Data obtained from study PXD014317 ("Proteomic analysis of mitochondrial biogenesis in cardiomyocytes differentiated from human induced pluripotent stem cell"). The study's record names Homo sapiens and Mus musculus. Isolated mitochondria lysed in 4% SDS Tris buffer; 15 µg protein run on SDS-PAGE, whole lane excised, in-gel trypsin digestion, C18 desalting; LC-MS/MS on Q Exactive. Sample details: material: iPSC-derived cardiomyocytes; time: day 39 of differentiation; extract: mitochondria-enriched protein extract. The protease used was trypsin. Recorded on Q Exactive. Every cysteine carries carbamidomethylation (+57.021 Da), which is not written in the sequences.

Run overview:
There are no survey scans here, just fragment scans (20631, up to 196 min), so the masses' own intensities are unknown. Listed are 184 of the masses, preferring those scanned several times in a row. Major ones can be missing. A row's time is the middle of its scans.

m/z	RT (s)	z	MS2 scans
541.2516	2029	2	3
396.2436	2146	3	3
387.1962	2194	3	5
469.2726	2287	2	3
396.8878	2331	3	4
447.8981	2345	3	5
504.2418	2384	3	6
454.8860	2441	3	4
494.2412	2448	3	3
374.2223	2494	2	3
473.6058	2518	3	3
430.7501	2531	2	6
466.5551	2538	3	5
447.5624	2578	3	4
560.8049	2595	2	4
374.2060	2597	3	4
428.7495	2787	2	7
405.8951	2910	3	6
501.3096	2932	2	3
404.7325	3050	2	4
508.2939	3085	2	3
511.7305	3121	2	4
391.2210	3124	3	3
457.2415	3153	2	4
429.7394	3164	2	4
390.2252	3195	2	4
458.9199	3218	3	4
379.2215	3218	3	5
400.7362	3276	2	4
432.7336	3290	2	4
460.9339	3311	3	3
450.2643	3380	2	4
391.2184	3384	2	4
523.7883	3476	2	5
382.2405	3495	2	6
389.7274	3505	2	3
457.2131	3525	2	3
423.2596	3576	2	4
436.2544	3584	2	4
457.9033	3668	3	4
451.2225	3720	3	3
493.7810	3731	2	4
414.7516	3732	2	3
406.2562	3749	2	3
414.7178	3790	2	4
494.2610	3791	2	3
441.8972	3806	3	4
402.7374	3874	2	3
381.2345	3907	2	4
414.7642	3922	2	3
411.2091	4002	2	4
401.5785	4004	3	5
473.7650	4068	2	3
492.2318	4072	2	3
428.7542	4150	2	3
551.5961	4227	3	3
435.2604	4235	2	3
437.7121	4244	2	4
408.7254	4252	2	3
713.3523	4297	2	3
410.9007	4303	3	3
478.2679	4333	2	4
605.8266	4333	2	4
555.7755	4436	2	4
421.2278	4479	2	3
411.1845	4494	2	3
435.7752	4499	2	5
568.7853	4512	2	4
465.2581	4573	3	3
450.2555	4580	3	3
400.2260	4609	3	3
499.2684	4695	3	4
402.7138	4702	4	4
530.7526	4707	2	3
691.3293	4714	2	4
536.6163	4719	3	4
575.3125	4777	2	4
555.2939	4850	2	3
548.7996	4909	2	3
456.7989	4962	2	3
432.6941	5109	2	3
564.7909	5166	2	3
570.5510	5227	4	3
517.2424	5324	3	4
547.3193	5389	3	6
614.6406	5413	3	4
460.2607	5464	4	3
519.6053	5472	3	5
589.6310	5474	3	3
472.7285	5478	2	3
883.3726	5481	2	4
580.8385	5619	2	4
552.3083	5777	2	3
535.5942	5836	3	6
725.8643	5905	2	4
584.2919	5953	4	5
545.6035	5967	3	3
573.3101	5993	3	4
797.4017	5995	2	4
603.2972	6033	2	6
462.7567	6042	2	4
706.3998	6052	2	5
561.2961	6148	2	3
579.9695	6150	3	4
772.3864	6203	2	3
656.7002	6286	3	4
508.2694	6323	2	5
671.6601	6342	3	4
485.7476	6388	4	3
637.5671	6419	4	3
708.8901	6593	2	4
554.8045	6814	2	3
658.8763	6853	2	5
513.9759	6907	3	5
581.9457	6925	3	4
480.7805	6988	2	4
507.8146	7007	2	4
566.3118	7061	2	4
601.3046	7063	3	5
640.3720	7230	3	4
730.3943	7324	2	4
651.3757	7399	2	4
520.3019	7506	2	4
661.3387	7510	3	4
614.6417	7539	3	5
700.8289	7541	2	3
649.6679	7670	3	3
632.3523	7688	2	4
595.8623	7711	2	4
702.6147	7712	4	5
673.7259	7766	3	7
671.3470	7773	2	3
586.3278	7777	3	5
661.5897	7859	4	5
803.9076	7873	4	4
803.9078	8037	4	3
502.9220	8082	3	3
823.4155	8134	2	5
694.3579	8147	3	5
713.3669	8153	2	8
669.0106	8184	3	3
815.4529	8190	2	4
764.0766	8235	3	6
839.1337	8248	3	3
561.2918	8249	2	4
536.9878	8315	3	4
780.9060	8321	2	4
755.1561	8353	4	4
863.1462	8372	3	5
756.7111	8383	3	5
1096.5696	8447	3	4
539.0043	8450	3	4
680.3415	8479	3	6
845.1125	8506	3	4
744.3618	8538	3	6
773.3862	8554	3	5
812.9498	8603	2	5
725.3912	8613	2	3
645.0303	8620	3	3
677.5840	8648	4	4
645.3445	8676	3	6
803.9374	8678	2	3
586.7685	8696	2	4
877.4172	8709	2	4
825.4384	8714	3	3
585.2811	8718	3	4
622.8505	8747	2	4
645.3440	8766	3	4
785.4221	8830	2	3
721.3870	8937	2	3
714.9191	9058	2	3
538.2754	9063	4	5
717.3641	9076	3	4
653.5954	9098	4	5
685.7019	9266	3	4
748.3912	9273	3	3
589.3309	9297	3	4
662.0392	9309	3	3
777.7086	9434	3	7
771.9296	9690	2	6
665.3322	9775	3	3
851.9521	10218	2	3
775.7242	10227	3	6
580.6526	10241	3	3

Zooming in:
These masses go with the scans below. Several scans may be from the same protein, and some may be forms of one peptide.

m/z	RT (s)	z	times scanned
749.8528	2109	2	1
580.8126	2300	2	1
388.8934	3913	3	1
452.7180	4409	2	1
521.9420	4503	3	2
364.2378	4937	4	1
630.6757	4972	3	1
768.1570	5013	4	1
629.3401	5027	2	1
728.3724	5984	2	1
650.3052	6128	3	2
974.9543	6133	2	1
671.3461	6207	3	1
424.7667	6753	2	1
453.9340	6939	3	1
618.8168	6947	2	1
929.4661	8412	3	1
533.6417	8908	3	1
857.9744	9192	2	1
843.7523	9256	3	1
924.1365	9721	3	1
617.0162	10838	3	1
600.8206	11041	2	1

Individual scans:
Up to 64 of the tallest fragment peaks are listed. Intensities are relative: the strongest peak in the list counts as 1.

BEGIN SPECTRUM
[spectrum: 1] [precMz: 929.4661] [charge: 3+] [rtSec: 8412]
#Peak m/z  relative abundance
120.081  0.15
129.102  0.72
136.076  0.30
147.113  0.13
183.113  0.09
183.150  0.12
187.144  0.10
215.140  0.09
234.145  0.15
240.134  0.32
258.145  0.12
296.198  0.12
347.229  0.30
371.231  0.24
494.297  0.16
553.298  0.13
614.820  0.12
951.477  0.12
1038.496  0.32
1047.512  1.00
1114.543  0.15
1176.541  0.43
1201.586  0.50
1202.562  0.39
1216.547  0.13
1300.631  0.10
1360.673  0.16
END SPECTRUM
Best match: EKIPLQM(+15.99)EELSTAVYSNDDLFISK 90%
From: Reticulon-4 (RTN4, Q9NQC3)
Peak identities: 147.113 = y1, 234.145 = y2, 347.229 = y3, 494.297 = y4, 951.477 = y8, 1300.631 = y11, 258.145 = b2, 371.231 = b3, 1114.543 = b9, 129.102 = y1-H2O, 240.134 = b2-H2O, 120.081 = imm F, 136.076 = imm Y

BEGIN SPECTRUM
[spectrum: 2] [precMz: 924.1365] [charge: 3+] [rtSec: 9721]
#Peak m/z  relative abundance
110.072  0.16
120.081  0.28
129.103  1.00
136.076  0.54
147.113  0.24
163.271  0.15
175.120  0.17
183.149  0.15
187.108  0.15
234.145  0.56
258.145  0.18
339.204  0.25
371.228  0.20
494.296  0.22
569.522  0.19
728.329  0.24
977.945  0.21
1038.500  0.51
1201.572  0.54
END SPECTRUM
Against scan 1, the neutral mass is about 15.99 Da lighter. Shared peaks include scan 1's b2, b3, y1, y2 and y4.
Best match: EKIPLQMEELSTAVYSNDDLFISK 90%
From: Reticulon-4 (RTN4, Q9NQC3)
Peak identities: 147.113 = y1, 234.145 = y2, 494.296 = y4, 1038.500 = y9, 1201.572 = y10, 258.145 = b2, 371.228 = b3, 129.103 = y1-H2O, 339.204 = int(PLQ), 728.329 = int(PLQMEE), 120.081 = imm F, 136.076 = imm Y

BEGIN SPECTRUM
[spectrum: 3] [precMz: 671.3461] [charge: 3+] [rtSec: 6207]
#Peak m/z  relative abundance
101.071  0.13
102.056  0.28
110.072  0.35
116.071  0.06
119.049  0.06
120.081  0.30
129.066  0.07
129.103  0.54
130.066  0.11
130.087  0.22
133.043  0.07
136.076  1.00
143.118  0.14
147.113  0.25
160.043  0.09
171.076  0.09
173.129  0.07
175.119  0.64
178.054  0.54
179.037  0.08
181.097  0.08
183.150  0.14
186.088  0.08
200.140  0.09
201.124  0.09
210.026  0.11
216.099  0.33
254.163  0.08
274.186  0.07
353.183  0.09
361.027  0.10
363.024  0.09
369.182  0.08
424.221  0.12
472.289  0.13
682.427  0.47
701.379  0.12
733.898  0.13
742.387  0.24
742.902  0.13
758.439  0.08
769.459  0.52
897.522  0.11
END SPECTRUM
Best match: NTNAGAPPGTAYQSPLPLSR 90%
From: 2-oxoglutarate dehydrogenase complex component E1 (OGDH, Q02218)
Peak identities: 175.119 = y1, 472.289 = y4, 682.427 = y6, 769.459 = y7, 897.522 = y8, 216.099 = b2, 129.066 = int(AG), 173.129 = int(LS-CO), 186.088 = int(NA), 201.124 = int(LS), 353.183 = int(PPGT), 424.221 = int(PPGTA), 101.071 = imm Q, 136.076 = imm Y

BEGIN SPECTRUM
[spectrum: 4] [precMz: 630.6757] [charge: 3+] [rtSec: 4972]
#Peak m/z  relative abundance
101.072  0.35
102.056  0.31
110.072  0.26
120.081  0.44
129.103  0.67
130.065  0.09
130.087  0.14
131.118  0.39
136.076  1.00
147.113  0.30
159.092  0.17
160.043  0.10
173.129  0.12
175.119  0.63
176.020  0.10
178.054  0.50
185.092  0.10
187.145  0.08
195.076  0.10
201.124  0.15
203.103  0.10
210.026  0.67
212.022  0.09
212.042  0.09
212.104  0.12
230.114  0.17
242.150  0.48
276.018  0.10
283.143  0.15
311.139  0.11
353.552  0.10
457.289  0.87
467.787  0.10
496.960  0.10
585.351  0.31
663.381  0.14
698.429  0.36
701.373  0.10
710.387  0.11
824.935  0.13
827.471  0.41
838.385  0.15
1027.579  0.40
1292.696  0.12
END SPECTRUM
Best match: LQTQQTYSIELQPGKR 99%
From: Beta-mannosidase (MANBA, O00462)
Peak identities: 175.119 = y1, 457.289 = y4, 585.351 = y5, 698.429 = y6, 827.471 = y7, 1027.579 = y9, 710.387 = y12++, 824.935 = y14++, 242.150 = b2, 701.373 = y12-H2O++, 173.129 = int(SI-CO), 201.124 = int(SI), 212.104 = int(QT-H2O), 230.114 = int(QT), 283.143 = int(QPG), 101.072 = imm Q, 102.056 = imm E, 136.076 = imm Y

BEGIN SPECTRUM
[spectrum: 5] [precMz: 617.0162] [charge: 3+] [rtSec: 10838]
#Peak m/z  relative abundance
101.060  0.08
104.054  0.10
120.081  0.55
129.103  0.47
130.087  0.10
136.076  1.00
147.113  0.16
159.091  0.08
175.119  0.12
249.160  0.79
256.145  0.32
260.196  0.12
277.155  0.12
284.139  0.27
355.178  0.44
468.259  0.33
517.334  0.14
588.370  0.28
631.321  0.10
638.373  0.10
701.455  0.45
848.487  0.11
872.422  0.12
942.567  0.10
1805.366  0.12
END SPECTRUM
Best match: YLPWALVASM(+15.99)LAGSLLK 99%
From: Acyl-coenzyme A diphosphatase FITM2 (FITM2, Q8N6M3)
Peak identities: 147.113 = y1, 260.196 = y2, 517.334 = y5, 588.370 = y6, 701.455 = y7, 848.487 = y8, 468.259 = y9++, 277.155 = b2, 631.321 = b5, 129.103 = y1-H2O, 130.087 = y1-NH3, 249.160 = a2, 256.145 = int(PW-CO), 284.139 = int(PW), 355.178 = int(PWA), 104.054 = imm M, 136.076 = imm Y, 159.091 = imm W

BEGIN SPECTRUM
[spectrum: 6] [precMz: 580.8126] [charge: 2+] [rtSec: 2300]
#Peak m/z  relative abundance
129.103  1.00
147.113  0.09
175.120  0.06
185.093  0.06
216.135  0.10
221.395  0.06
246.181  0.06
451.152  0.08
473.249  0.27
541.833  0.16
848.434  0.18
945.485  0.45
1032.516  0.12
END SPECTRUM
Best match: KSPSDTEGLVK 99%
From: Myelin protein zero-like protein 1 (MPZL1, O95297)
Peak identities: 147.113 = y1, 246.181 = y2, 848.434 = y8, 945.485 = y9, 473.249 = y9++, 1032.516 = y10, 216.135 = b2, 129.103 = y1-H2O, 185.093 = int(SP)

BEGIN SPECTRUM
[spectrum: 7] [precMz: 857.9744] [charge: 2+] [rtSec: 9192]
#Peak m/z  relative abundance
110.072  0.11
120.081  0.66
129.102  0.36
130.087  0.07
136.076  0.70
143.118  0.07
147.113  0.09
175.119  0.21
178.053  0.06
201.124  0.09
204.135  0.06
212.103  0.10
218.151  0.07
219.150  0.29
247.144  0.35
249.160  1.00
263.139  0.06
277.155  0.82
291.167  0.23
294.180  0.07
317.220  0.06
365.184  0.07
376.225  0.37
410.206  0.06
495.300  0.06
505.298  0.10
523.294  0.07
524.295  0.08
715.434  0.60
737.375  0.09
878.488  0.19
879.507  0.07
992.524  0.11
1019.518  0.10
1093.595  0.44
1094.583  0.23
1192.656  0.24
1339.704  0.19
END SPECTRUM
Best match: YIVFVTNYPLTISGK 99%
From: Medium-chain acyl-CoA ligase ACSF2, mitochondrial (ACSF2, Q96CM8)
Peak identities: 147.113 = y1, 204.135 = y2, 291.167 = y3, 505.298 = y5, 715.434 = y7, 878.488 = y8, 992.524 = y9, 1093.595 = y10, 1192.656 = y11, 1339.704 = y12, 277.155 = b2, 376.225 = b3, 523.294 = b4, 129.102 = y1-H2O, 130.087 = y1-NH3, 249.160 = a2, 495.300 = a4, 201.124 = int(VT), 219.150 = int(VF-CO), 247.144 = int(VF), 120.081 = imm F, 136.076 = imm Y

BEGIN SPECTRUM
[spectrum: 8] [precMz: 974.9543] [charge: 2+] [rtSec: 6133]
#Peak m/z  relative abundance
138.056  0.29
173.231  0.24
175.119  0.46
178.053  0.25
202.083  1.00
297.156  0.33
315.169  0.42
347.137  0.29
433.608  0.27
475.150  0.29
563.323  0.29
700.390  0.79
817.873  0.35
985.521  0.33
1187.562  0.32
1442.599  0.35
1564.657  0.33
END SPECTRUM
Best match: NSIASSSDSDDGLHQFLR 90%
From: Popeye domain-containing protein 1 (POPDC1, Q8NE79)
Peak identities: 175.119 = y1, 563.323 = y4, 700.390 = y5, 985.521 = y8, 1187.562 = y10, 817.873 = y15++, 202.083 = b2, 315.169 = b3, 297.156 = b3-H2O

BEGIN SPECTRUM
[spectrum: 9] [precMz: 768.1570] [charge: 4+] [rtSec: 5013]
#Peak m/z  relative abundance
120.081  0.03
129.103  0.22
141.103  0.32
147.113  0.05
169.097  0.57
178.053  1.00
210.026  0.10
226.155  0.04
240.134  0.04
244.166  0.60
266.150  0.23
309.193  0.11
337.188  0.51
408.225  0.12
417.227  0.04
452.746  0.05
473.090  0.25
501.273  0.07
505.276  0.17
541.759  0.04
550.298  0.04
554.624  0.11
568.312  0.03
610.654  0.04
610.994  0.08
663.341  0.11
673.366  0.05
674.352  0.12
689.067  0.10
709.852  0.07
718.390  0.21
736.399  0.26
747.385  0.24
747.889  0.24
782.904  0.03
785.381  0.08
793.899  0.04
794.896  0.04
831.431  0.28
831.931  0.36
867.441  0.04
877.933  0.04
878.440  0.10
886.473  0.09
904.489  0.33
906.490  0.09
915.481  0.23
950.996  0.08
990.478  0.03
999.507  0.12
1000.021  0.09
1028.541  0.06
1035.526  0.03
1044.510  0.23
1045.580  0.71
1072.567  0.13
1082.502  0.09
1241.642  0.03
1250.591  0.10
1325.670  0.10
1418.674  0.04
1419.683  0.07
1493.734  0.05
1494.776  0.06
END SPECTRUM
Best match: EAAKPAPAPAPAPAPAPAPAPEAPKEPAFDPK 99%
From: Myosin light chain 4 (MYL4, P12829)
Peak identities: 147.113 = y1, 244.166 = y2, 674.352 = y6, 1028.541 = y9, 550.298 = y10++, 1325.670 = y12, 663.341 = y12++, 747.385 = y14++, 782.904 = y15++, 831.431 = y16++, 554.624 = y16+++, 915.481 = y18++, 610.654 = y18+++, 950.996 = y19++, 999.507 = y20++, 568.312 = b6, 736.399 = b8, 417.227 = b9++, 904.489 = b10, 452.746 = b10++, 501.273 = b11++, 1072.567 = b12, 129.103 = y1-H2O, 226.155 = y2-H2O, 785.381 = y7-H2O, 240.134 = b5-H2O++, 718.390 = b8-H2O, 408.225 = b9-H2O++, 886.473 = b10-H2O, 266.150 = int(PAP), 337.188 = int(PAPA), 505.276 = int(PAPAPA), 120.081 = imm F, 610.994 = y18+++ iso1, 747.889 = y14++ iso1, 831.931 = y16++ iso1

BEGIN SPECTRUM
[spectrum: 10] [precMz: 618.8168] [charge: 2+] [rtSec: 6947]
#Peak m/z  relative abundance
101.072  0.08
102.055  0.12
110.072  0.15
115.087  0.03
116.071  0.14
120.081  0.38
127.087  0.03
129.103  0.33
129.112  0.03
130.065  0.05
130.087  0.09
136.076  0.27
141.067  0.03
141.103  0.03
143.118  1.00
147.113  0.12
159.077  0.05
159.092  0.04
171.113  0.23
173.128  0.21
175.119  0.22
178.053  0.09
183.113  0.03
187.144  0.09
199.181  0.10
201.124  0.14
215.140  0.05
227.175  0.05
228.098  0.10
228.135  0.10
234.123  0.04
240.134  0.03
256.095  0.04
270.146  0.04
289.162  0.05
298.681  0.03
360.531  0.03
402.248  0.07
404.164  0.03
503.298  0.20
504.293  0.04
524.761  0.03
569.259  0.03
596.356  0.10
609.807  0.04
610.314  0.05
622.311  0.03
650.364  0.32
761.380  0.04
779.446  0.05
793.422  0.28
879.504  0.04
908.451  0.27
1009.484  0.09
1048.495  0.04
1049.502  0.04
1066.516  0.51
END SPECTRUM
Best match: AVSDTLM(+15.99)TINR 99%
From: Islet cell autoantigen 1-like protein (ICA1L, Q8NDH6)
Peak identities: 175.119 = y1, 289.162 = y2, 402.248 = y3, 503.298 = y4, 1066.516 = y9, 171.113 = b2, 1048.495 = y9-H2O, 1049.502 = y9-NH3, 524.761 = y9-H2O++, 240.134 = b3-H2O, 143.118 = a2, 609.807 = p-H2O++, 610.314 = p-NH3++, 129.112 = imm R

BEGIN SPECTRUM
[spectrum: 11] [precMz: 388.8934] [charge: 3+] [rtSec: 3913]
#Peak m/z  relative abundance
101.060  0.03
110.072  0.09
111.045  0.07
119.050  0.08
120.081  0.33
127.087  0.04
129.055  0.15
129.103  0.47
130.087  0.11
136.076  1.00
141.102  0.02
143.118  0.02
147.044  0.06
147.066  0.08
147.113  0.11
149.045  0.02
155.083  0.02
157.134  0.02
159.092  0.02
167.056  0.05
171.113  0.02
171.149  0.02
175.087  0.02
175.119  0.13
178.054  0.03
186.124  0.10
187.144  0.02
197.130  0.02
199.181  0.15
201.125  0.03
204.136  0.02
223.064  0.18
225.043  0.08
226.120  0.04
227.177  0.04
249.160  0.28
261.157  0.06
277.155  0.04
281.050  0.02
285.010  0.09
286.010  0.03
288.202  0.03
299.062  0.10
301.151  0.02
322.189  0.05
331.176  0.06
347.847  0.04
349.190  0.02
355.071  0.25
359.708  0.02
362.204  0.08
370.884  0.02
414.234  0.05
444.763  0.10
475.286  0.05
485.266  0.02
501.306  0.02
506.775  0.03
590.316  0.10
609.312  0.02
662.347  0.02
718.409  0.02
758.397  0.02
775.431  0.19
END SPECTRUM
Best match: YLIGKDITNK 99%
From: Popeye domain-containing protein 1 (POPDC1, Q8NE79)
Peak identities: 147.113 = y1, 261.157 = y2, 362.204 = y3, 475.286 = y4, 590.316 = y5, 718.409 = y6, 359.708 = y6++, 775.431 = y7, 444.763 = y8++, 501.306 = y9++, 277.155 = b2, 129.103 = y1-H2O, 130.087 = y1-NH3, 249.160 = a2, 301.151 = int(GKD), 414.234 = int(IGKD), 136.076 = imm Y

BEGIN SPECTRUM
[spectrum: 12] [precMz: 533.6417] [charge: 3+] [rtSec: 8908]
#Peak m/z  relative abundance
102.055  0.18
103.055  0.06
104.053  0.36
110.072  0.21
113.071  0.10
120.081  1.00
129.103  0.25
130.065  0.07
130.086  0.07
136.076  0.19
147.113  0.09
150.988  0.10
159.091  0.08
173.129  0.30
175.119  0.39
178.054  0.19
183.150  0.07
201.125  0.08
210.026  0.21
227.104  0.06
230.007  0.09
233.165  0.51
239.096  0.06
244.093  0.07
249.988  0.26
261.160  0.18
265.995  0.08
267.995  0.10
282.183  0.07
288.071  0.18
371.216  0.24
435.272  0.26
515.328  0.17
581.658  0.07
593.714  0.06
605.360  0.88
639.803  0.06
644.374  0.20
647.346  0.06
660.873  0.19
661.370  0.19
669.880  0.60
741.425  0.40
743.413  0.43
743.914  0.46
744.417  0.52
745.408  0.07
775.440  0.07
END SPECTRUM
Best match: LFEPLRVPPDLFR 99%
From: Popeye domain-containing protein 1 (POPDC1, Q8NE79)
Peak identities: 175.119 = y1, 435.272 = y3, 647.346 = y5, 605.360 = y10++, 669.880 = y11++, 743.413 = y12++, 261.160 = b2, 660.873 = y11-H2O++, 661.370 = y11-NH3++, 233.165 = a2, 227.104 = int(EP), 102.055 = imm E, 120.081 = imm F, 743.914 = y12++ iso1, 744.417 = y12++ iso2

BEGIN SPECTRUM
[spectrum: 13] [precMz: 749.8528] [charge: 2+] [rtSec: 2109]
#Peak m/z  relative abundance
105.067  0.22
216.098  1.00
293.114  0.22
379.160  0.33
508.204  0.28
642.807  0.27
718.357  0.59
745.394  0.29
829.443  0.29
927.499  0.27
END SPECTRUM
Best match: SQYEVM(+15.99)AEQNRK 90%
From: Keratin, type I cytoskeletal 19 (KRT19, P08727) (or a close relative)
Peak identities: 745.394 = y6, 216.098 = b2, 379.160 = b3, 508.204 = b4, 927.499 = y8-CH4SO, 293.114 = int(YE)

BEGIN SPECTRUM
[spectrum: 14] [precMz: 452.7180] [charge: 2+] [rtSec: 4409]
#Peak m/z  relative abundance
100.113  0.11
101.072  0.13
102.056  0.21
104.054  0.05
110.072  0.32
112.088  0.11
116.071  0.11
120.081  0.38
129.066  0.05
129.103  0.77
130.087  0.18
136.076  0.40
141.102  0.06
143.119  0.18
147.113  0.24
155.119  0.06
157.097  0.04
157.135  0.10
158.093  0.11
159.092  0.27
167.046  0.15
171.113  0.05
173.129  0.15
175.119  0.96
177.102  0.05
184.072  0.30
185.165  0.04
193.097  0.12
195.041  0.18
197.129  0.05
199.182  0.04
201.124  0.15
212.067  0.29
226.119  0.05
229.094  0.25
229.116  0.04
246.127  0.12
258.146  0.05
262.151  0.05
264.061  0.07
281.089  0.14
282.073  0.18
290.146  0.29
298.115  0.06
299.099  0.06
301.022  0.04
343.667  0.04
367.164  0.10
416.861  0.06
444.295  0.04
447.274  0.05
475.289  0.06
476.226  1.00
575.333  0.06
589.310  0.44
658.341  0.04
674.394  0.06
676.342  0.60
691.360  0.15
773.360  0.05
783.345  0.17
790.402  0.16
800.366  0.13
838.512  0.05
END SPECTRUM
Best match: NNSLWDR 99%
From: Long-chain-fatty-acid--CoA ligase 1 (ACSL1, P33121)
Peak identities: 175.119 = y1, 290.146 = y2, 476.226 = y3, 589.310 = y4, 676.342 = y5, 229.094 = b2, 158.093 = y1-NH3, 773.360 = y6-NH3, 212.067 = b2-NH3, 298.115 = b3-H2O, 299.099 = b3-NH3, 173.129 = int(SL-CO), 201.124 = int(SL), 112.088 = imm R-NH3, 159.092 = imm W

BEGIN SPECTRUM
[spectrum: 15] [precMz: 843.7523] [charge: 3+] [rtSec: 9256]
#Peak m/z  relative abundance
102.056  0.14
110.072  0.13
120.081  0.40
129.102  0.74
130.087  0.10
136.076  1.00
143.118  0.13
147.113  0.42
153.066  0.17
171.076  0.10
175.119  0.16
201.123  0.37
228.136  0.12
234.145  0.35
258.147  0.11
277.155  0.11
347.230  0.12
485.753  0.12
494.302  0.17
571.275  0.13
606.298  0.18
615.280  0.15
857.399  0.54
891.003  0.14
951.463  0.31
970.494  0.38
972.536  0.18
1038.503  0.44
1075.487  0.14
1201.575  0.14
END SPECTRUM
Compared with scan 1, this peptide measures about 257.14 Da lighter. The peaks in common include scan 1's y1, y2, y3 and y4. Shifted by that mass: that scan's b9 to 857.399 (b7 here).
Best match: IPLQM(+15.99)EELSTAVYSNDDLFISK 90%
From: Reticulon-4 (RTN4, Q9NQC3)
Peak identities: 147.113 = y1, 234.145 = y2, 347.230 = y3, 494.302 = y4, 1038.503 = y9, 1201.575 = y10, 857.399 = b7, 970.494 = b8, 129.102 = y1-H2O, 130.087 = y1-NH3, 201.123 = int(LS), 615.280 = int(PLQM(+15.99)E), 102.056 = imm E, 120.081 = imm F, 136.076 = imm Y

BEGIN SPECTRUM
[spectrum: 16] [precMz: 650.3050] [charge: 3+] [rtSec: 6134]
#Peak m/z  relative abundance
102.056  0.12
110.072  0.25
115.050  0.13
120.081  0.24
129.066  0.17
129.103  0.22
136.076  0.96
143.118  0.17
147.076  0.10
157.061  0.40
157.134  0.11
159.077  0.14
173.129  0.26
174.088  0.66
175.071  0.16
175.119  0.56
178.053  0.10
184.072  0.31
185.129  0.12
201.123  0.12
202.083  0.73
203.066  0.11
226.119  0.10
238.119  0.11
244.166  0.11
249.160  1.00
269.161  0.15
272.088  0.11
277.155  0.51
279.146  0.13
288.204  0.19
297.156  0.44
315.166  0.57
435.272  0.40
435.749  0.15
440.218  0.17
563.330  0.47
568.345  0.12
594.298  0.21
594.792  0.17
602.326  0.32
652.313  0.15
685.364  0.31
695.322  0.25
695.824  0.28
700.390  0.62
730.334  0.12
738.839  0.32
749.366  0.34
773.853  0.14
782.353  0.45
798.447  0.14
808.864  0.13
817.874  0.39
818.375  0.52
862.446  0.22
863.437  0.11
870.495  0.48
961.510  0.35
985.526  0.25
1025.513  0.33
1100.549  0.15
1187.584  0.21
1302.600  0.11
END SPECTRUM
The same neutral mass as scan 8, at another charge and at about the same time. Shared peaks include that scan's b2, b3, y1, y4, y5, y8, y10 and y15++.
Best match: NSIASSSDSDDGLHQFLR 99%
From: Popeye domain-containing protein 1 (POPDC1, Q8NE79)
Peak identities: 175.119 = y1, 288.204 = y2, 435.272 = y3, 563.330 = y4, 700.390 = y5, 870.495 = y7, 435.749 = y7++, 985.526 = y8, 1100.549 = y9, 1187.584 = y10, 594.298 = y10++, 1302.600 = y11, 695.322 = y12++, 738.839 = y13++, 782.353 = y14++, 817.874 = y15++, 202.083 = b2, 315.166 = b3, 730.334 = y13-NH3++, 808.864 = y15-H2O++, 184.072 = b2-H2O, 297.156 = b3-H2O, 174.088 = a2, 147.076 = int(SS-CO), 157.061 = int(SS-H2O), 157.134 = int(IA-CO), 159.077 = int(AS), 173.129 = int(SI-CO), 175.071 = int(SS), 185.129 = int(IA), 201.123 = int(SI), 203.066 = int(SD), 110.072 = imm H, 120.081 = imm F, 695.824 = y12++ iso1, 818.375 = y15++ iso1

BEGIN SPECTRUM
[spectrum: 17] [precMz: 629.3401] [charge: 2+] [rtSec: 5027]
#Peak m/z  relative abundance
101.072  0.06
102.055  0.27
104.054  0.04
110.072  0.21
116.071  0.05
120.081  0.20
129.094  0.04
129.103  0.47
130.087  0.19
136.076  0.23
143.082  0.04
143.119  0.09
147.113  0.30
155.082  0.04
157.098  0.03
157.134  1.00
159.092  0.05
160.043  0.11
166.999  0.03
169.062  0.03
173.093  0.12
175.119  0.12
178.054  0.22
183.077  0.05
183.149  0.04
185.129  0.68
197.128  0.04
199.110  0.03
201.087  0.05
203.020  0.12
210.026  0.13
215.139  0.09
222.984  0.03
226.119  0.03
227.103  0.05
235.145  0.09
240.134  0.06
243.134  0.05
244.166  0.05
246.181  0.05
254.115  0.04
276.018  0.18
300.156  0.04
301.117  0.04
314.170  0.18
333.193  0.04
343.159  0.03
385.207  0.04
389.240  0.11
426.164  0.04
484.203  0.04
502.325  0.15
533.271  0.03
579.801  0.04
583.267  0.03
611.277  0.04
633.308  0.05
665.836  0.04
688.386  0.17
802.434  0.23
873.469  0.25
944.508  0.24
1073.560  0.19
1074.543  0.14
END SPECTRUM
Best match: ALEAANGELE(+14.02)VK 90%
From: Keratin, type I cytoskeletal 19 (KRT19, P08727) (or a close relative)
Peak identities: 147.113 = y1, 246.181 = y2, 389.240 = y3, 502.325 = y4, 688.386 = y6, 802.434 = y7, 873.469 = y8, 944.508 = y9, 1073.560 = y10, 185.129 = b2, 314.170 = b3, 385.207 = b4, 129.103 = y1-H2O, 130.087 = y1-NH3, 157.134 = a2, 143.082 = int(AA), 173.093 = int(EA-CO), 183.077 = int(EA-H2O), 201.087 = int(EA), 215.139 = int(LE-CO), 243.134 = int(LE), 300.156 = int(GEL), 301.117 = int(NGE), 102.055 = imm E

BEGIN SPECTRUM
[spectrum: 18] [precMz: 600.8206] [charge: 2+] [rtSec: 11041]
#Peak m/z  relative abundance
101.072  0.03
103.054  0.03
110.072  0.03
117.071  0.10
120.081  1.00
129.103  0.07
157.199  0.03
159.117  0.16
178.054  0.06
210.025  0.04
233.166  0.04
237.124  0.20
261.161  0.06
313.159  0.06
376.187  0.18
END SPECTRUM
Best match: FLDFITNIFA 90%
From: Phosphatidylinositol 5-phosphate 4-kinase type-2 gamma (PIP4K2C, Q8TBX8)
Peak identities: 237.124 = y2, 261.161 = b2, 376.187 = b3, 233.166 = a2, 120.081 = imm F

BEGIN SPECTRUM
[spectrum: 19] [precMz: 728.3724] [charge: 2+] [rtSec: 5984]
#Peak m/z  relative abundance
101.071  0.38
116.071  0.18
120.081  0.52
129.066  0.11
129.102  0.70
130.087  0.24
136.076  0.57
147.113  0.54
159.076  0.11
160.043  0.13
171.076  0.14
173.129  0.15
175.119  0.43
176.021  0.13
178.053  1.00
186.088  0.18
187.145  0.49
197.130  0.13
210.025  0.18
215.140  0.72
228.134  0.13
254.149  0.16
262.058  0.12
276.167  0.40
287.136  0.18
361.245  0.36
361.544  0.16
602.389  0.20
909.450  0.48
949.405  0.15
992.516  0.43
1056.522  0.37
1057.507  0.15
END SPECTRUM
Best match: LTGQFCM(+15.99)IQTLK 99%
From: Popeye domain-containing protein 1 (POPDC1, Q8NE79)
Peak identities: 147.113 = y1, 361.245 = y3, 602.389 = y5, 909.450 = y7, 1056.522 = y8, 215.140 = b2, 129.102 = y1-H2O, 130.087 = y1-NH3, 197.130 = b2-H2O, 254.149 = b3-H2O, 187.145 = a2, 159.076 = int(TG), 186.088 = int(GQ), 287.136 = int(TGQ), 101.071 = imm Q, 120.081 = imm F

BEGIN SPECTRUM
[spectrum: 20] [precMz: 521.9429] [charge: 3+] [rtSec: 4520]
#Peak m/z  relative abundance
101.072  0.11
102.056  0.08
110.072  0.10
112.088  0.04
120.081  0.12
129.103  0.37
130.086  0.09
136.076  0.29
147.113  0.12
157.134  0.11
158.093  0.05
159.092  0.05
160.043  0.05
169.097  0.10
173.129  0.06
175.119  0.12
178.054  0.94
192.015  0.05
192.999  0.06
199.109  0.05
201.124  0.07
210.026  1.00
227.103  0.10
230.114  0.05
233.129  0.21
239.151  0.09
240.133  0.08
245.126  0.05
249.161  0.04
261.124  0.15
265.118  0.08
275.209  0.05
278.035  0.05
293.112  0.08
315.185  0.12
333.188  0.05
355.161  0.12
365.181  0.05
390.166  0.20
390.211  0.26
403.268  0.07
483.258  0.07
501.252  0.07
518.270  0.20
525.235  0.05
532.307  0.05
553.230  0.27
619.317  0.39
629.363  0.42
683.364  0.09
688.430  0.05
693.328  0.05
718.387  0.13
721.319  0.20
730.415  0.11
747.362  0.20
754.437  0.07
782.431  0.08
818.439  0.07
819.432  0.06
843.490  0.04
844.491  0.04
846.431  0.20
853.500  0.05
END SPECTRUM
Best match: (+42.01)-SYPYPALTPEQKK 99%
From: Fructose-bisphosphate aldolase (Aldoart2, A6ZI47, Mus musculus)
Peak identities: 147.113 = y1, 275.209 = y2, 403.268 = y3, 532.307 = y4, 629.363 = y5, 315.185 = y5++, 730.415 = y6, 843.490 = y7, 293.112 = b2, 390.166 = b3, 553.230 = b4, 721.319 = b6, 129.103 = y1-H2O, 130.086 = y1-NH3, 102.056 = a1, 265.118 = a2, 525.235 = a4, 693.328 = a6, 355.161 = int(PEQ), 483.258 = int(PEQK), 101.072 = imm Q, 136.076 = imm Y, 844.491 = y7 iso1
Probable second peptide in the scan: RM(+15.99)WVTGVVTQGASR, 3+, precursor 521.94. Ions: 175.119 = y1, 333.188 = y3, 390.211 = y4, 518.270 = y5, 619.317 = y6, 718.387 = y7, 747.362 = b6, 846.431 = b7

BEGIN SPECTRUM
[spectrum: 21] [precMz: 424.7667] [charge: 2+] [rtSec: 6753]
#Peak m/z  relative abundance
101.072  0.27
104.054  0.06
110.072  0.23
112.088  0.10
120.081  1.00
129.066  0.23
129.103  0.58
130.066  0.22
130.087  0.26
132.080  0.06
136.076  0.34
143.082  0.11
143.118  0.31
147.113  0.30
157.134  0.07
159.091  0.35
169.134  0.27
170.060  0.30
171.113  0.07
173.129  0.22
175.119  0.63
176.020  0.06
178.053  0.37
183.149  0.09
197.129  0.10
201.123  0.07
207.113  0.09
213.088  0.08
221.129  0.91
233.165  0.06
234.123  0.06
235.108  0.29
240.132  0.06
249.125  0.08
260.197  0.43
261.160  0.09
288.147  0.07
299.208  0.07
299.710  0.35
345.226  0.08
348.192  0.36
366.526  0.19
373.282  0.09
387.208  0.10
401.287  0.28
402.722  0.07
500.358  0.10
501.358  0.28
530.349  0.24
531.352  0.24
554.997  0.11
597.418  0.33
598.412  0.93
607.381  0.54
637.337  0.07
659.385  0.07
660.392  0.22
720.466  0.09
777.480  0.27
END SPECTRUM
Best match: AGISFIIK 99%
From: General transcription factor II-I (GTF2I, P78347)
Peak identities: 147.113 = y1, 260.197 = y2, 373.282 = y3, 607.381 = y5, 720.466 = y6, 777.480 = y7, 129.066 = b2, 129.103 = y1-H2O, 130.087 = y1-NH3, 101.072 = a2, 348.192 = int(ISF), 120.081 = imm F

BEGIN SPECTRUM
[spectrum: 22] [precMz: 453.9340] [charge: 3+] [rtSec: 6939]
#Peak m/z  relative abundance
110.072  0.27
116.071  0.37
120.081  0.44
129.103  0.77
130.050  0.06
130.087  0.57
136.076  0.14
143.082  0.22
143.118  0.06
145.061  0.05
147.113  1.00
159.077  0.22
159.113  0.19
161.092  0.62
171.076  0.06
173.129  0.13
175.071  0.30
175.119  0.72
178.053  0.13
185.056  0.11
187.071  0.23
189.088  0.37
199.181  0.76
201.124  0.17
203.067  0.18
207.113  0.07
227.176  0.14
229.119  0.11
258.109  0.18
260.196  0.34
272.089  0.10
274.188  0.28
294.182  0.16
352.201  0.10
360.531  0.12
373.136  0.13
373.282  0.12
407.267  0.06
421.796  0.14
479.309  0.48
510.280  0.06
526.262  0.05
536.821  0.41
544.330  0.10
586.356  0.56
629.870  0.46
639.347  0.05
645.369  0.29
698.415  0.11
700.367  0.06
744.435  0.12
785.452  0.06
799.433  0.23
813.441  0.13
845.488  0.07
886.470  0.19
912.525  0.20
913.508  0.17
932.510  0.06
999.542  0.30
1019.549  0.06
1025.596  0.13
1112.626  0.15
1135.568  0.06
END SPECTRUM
Best match: TSVDDRLSILLK 99%
From: Popeye domain-containing protein 1 (POPDC1, Q8NE79)
Peak identities: 147.113 = y1, 260.196 = y2, 373.282 = y3, 421.796 = y7++, 479.309 = y8++, 536.821 = y9++, 586.356 = y10++, 629.870 = y11++, 189.088 = b2, 129.103 = y1-H2O, 130.087 = y1-NH3, 171.076 = b2-H2O, 161.092 = a2
Probable second peptide in the scan: LLDSSTVTHLFK, 3+, precursor 454.26. Ions: 227.176 = b2, 294.182 = y2, 407.267 = y3, 645.369 = y5, 845.488 = y7, 1019.549 = y9

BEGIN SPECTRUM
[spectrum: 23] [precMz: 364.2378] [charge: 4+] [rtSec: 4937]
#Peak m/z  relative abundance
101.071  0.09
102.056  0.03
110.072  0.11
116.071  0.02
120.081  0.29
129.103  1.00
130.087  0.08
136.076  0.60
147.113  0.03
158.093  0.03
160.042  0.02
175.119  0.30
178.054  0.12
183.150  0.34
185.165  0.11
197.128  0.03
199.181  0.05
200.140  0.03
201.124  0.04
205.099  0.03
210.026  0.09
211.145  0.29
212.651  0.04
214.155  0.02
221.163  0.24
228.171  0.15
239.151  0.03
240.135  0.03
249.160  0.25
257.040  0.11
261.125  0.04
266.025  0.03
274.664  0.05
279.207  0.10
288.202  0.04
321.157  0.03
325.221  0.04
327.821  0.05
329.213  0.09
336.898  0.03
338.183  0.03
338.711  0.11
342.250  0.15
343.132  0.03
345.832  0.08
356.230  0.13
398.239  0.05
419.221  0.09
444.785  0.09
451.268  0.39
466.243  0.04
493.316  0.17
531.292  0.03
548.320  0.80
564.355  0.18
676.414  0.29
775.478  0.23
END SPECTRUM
Best match: VKQLPLVKPYLR 99%
From: Clathrin heavy chain 1 (CLTC, Q00610)
Peak identities: 175.119 = y1, 288.202 = y2, 451.268 = y3, 548.320 = y4, 274.664 = y4++, 676.414 = y5, 338.711 = y5++, 775.478 = y6, 444.785 = y7++, 493.316 = y8++, 329.213 = y8+++, 228.171 = b2, 356.230 = b3, 158.093 = y1-NH3, 531.292 = y4-NH3, 211.145 = b2-NH3, 261.125 = int(PY), 101.071 = imm Q, 136.076 = imm Y

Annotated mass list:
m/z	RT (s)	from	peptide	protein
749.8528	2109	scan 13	SQYEVM(+15.99)AEQNRK	KRT19 (or a close relative)
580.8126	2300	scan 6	KSPSDTEGLVK	MPZL1
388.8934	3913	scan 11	YLIGKDITNK	POPDC1
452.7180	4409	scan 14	NNSLWDR	ACSL1
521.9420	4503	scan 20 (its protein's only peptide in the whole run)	(+42.01)-SYPYPALTPEQKK	Aldoart2 (rests on one peptide)
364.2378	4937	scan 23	VKQLPLVKPYLR	CLTC
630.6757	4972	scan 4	LQTQQTYSIELQPGKR	MANBA
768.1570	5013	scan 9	EAAKPAPAPAPAPAPAPAPAPEAPKEPAFDPK	MYL4
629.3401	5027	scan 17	ALEAANGELE(+14.02)VK	KRT19 (or a close relative)
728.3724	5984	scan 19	LTGQFCM(+15.99)IQTLK	POPDC1
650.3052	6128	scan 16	NSIASSSDSDDGLHQFLR	POPDC1
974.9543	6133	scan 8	NSIASSSDSDDGLHQFLR	POPDC1
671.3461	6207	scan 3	NTNAGAPPGTAYQSPLPLSR	OGDH
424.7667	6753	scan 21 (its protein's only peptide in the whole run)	AGISFIIK	GTF2I (rests on one peptide)
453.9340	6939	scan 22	TSVDDRLSILLK	POPDC1
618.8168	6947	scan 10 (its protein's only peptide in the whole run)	AVSDTLM(+15.99)TINR	ICA1L (rests on one peptide)
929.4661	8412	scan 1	EKIPLQM(+15.99)EELSTAVYSNDDLFISK	RTN4
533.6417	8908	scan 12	LFEPLRVPPDLFR	POPDC1
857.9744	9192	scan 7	YIVFVTNYPLTISGK	ACSF2
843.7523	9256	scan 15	IPLQM(+15.99)EELSTAVYSNDDLFISK	RTN4
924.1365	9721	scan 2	EKIPLQMEELSTAVYSNDDLFISK	RTN4
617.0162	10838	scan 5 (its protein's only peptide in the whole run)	YLPWALVASM(+15.99)LAGSLLK	FITM2 (rests on one peptide)
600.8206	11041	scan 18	FLDFITNIFA	PIP4K2C

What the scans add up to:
- Scans 1, 2 and 15: 2 peptides of Reticulon-4 (RTN4, Q9NQC3). These scans cover residues 826-849 of its 1192 residues.
- Scans 8, 11, 12, 16, 19 and 22: 5 peptides of Popeye domain-containing protein 1 (POPDC1, Q8NE79). These scans cover residues 131-143, 145-156, 167-178, 251-260 and 294-311 of its 360 residues.
- Scans 13 and 17: 2 peptides of Keratin, type I cytoskeletal 19 (KRT19, P08727). These scans cover residues 100-111 and 254-265 of its 400 residues.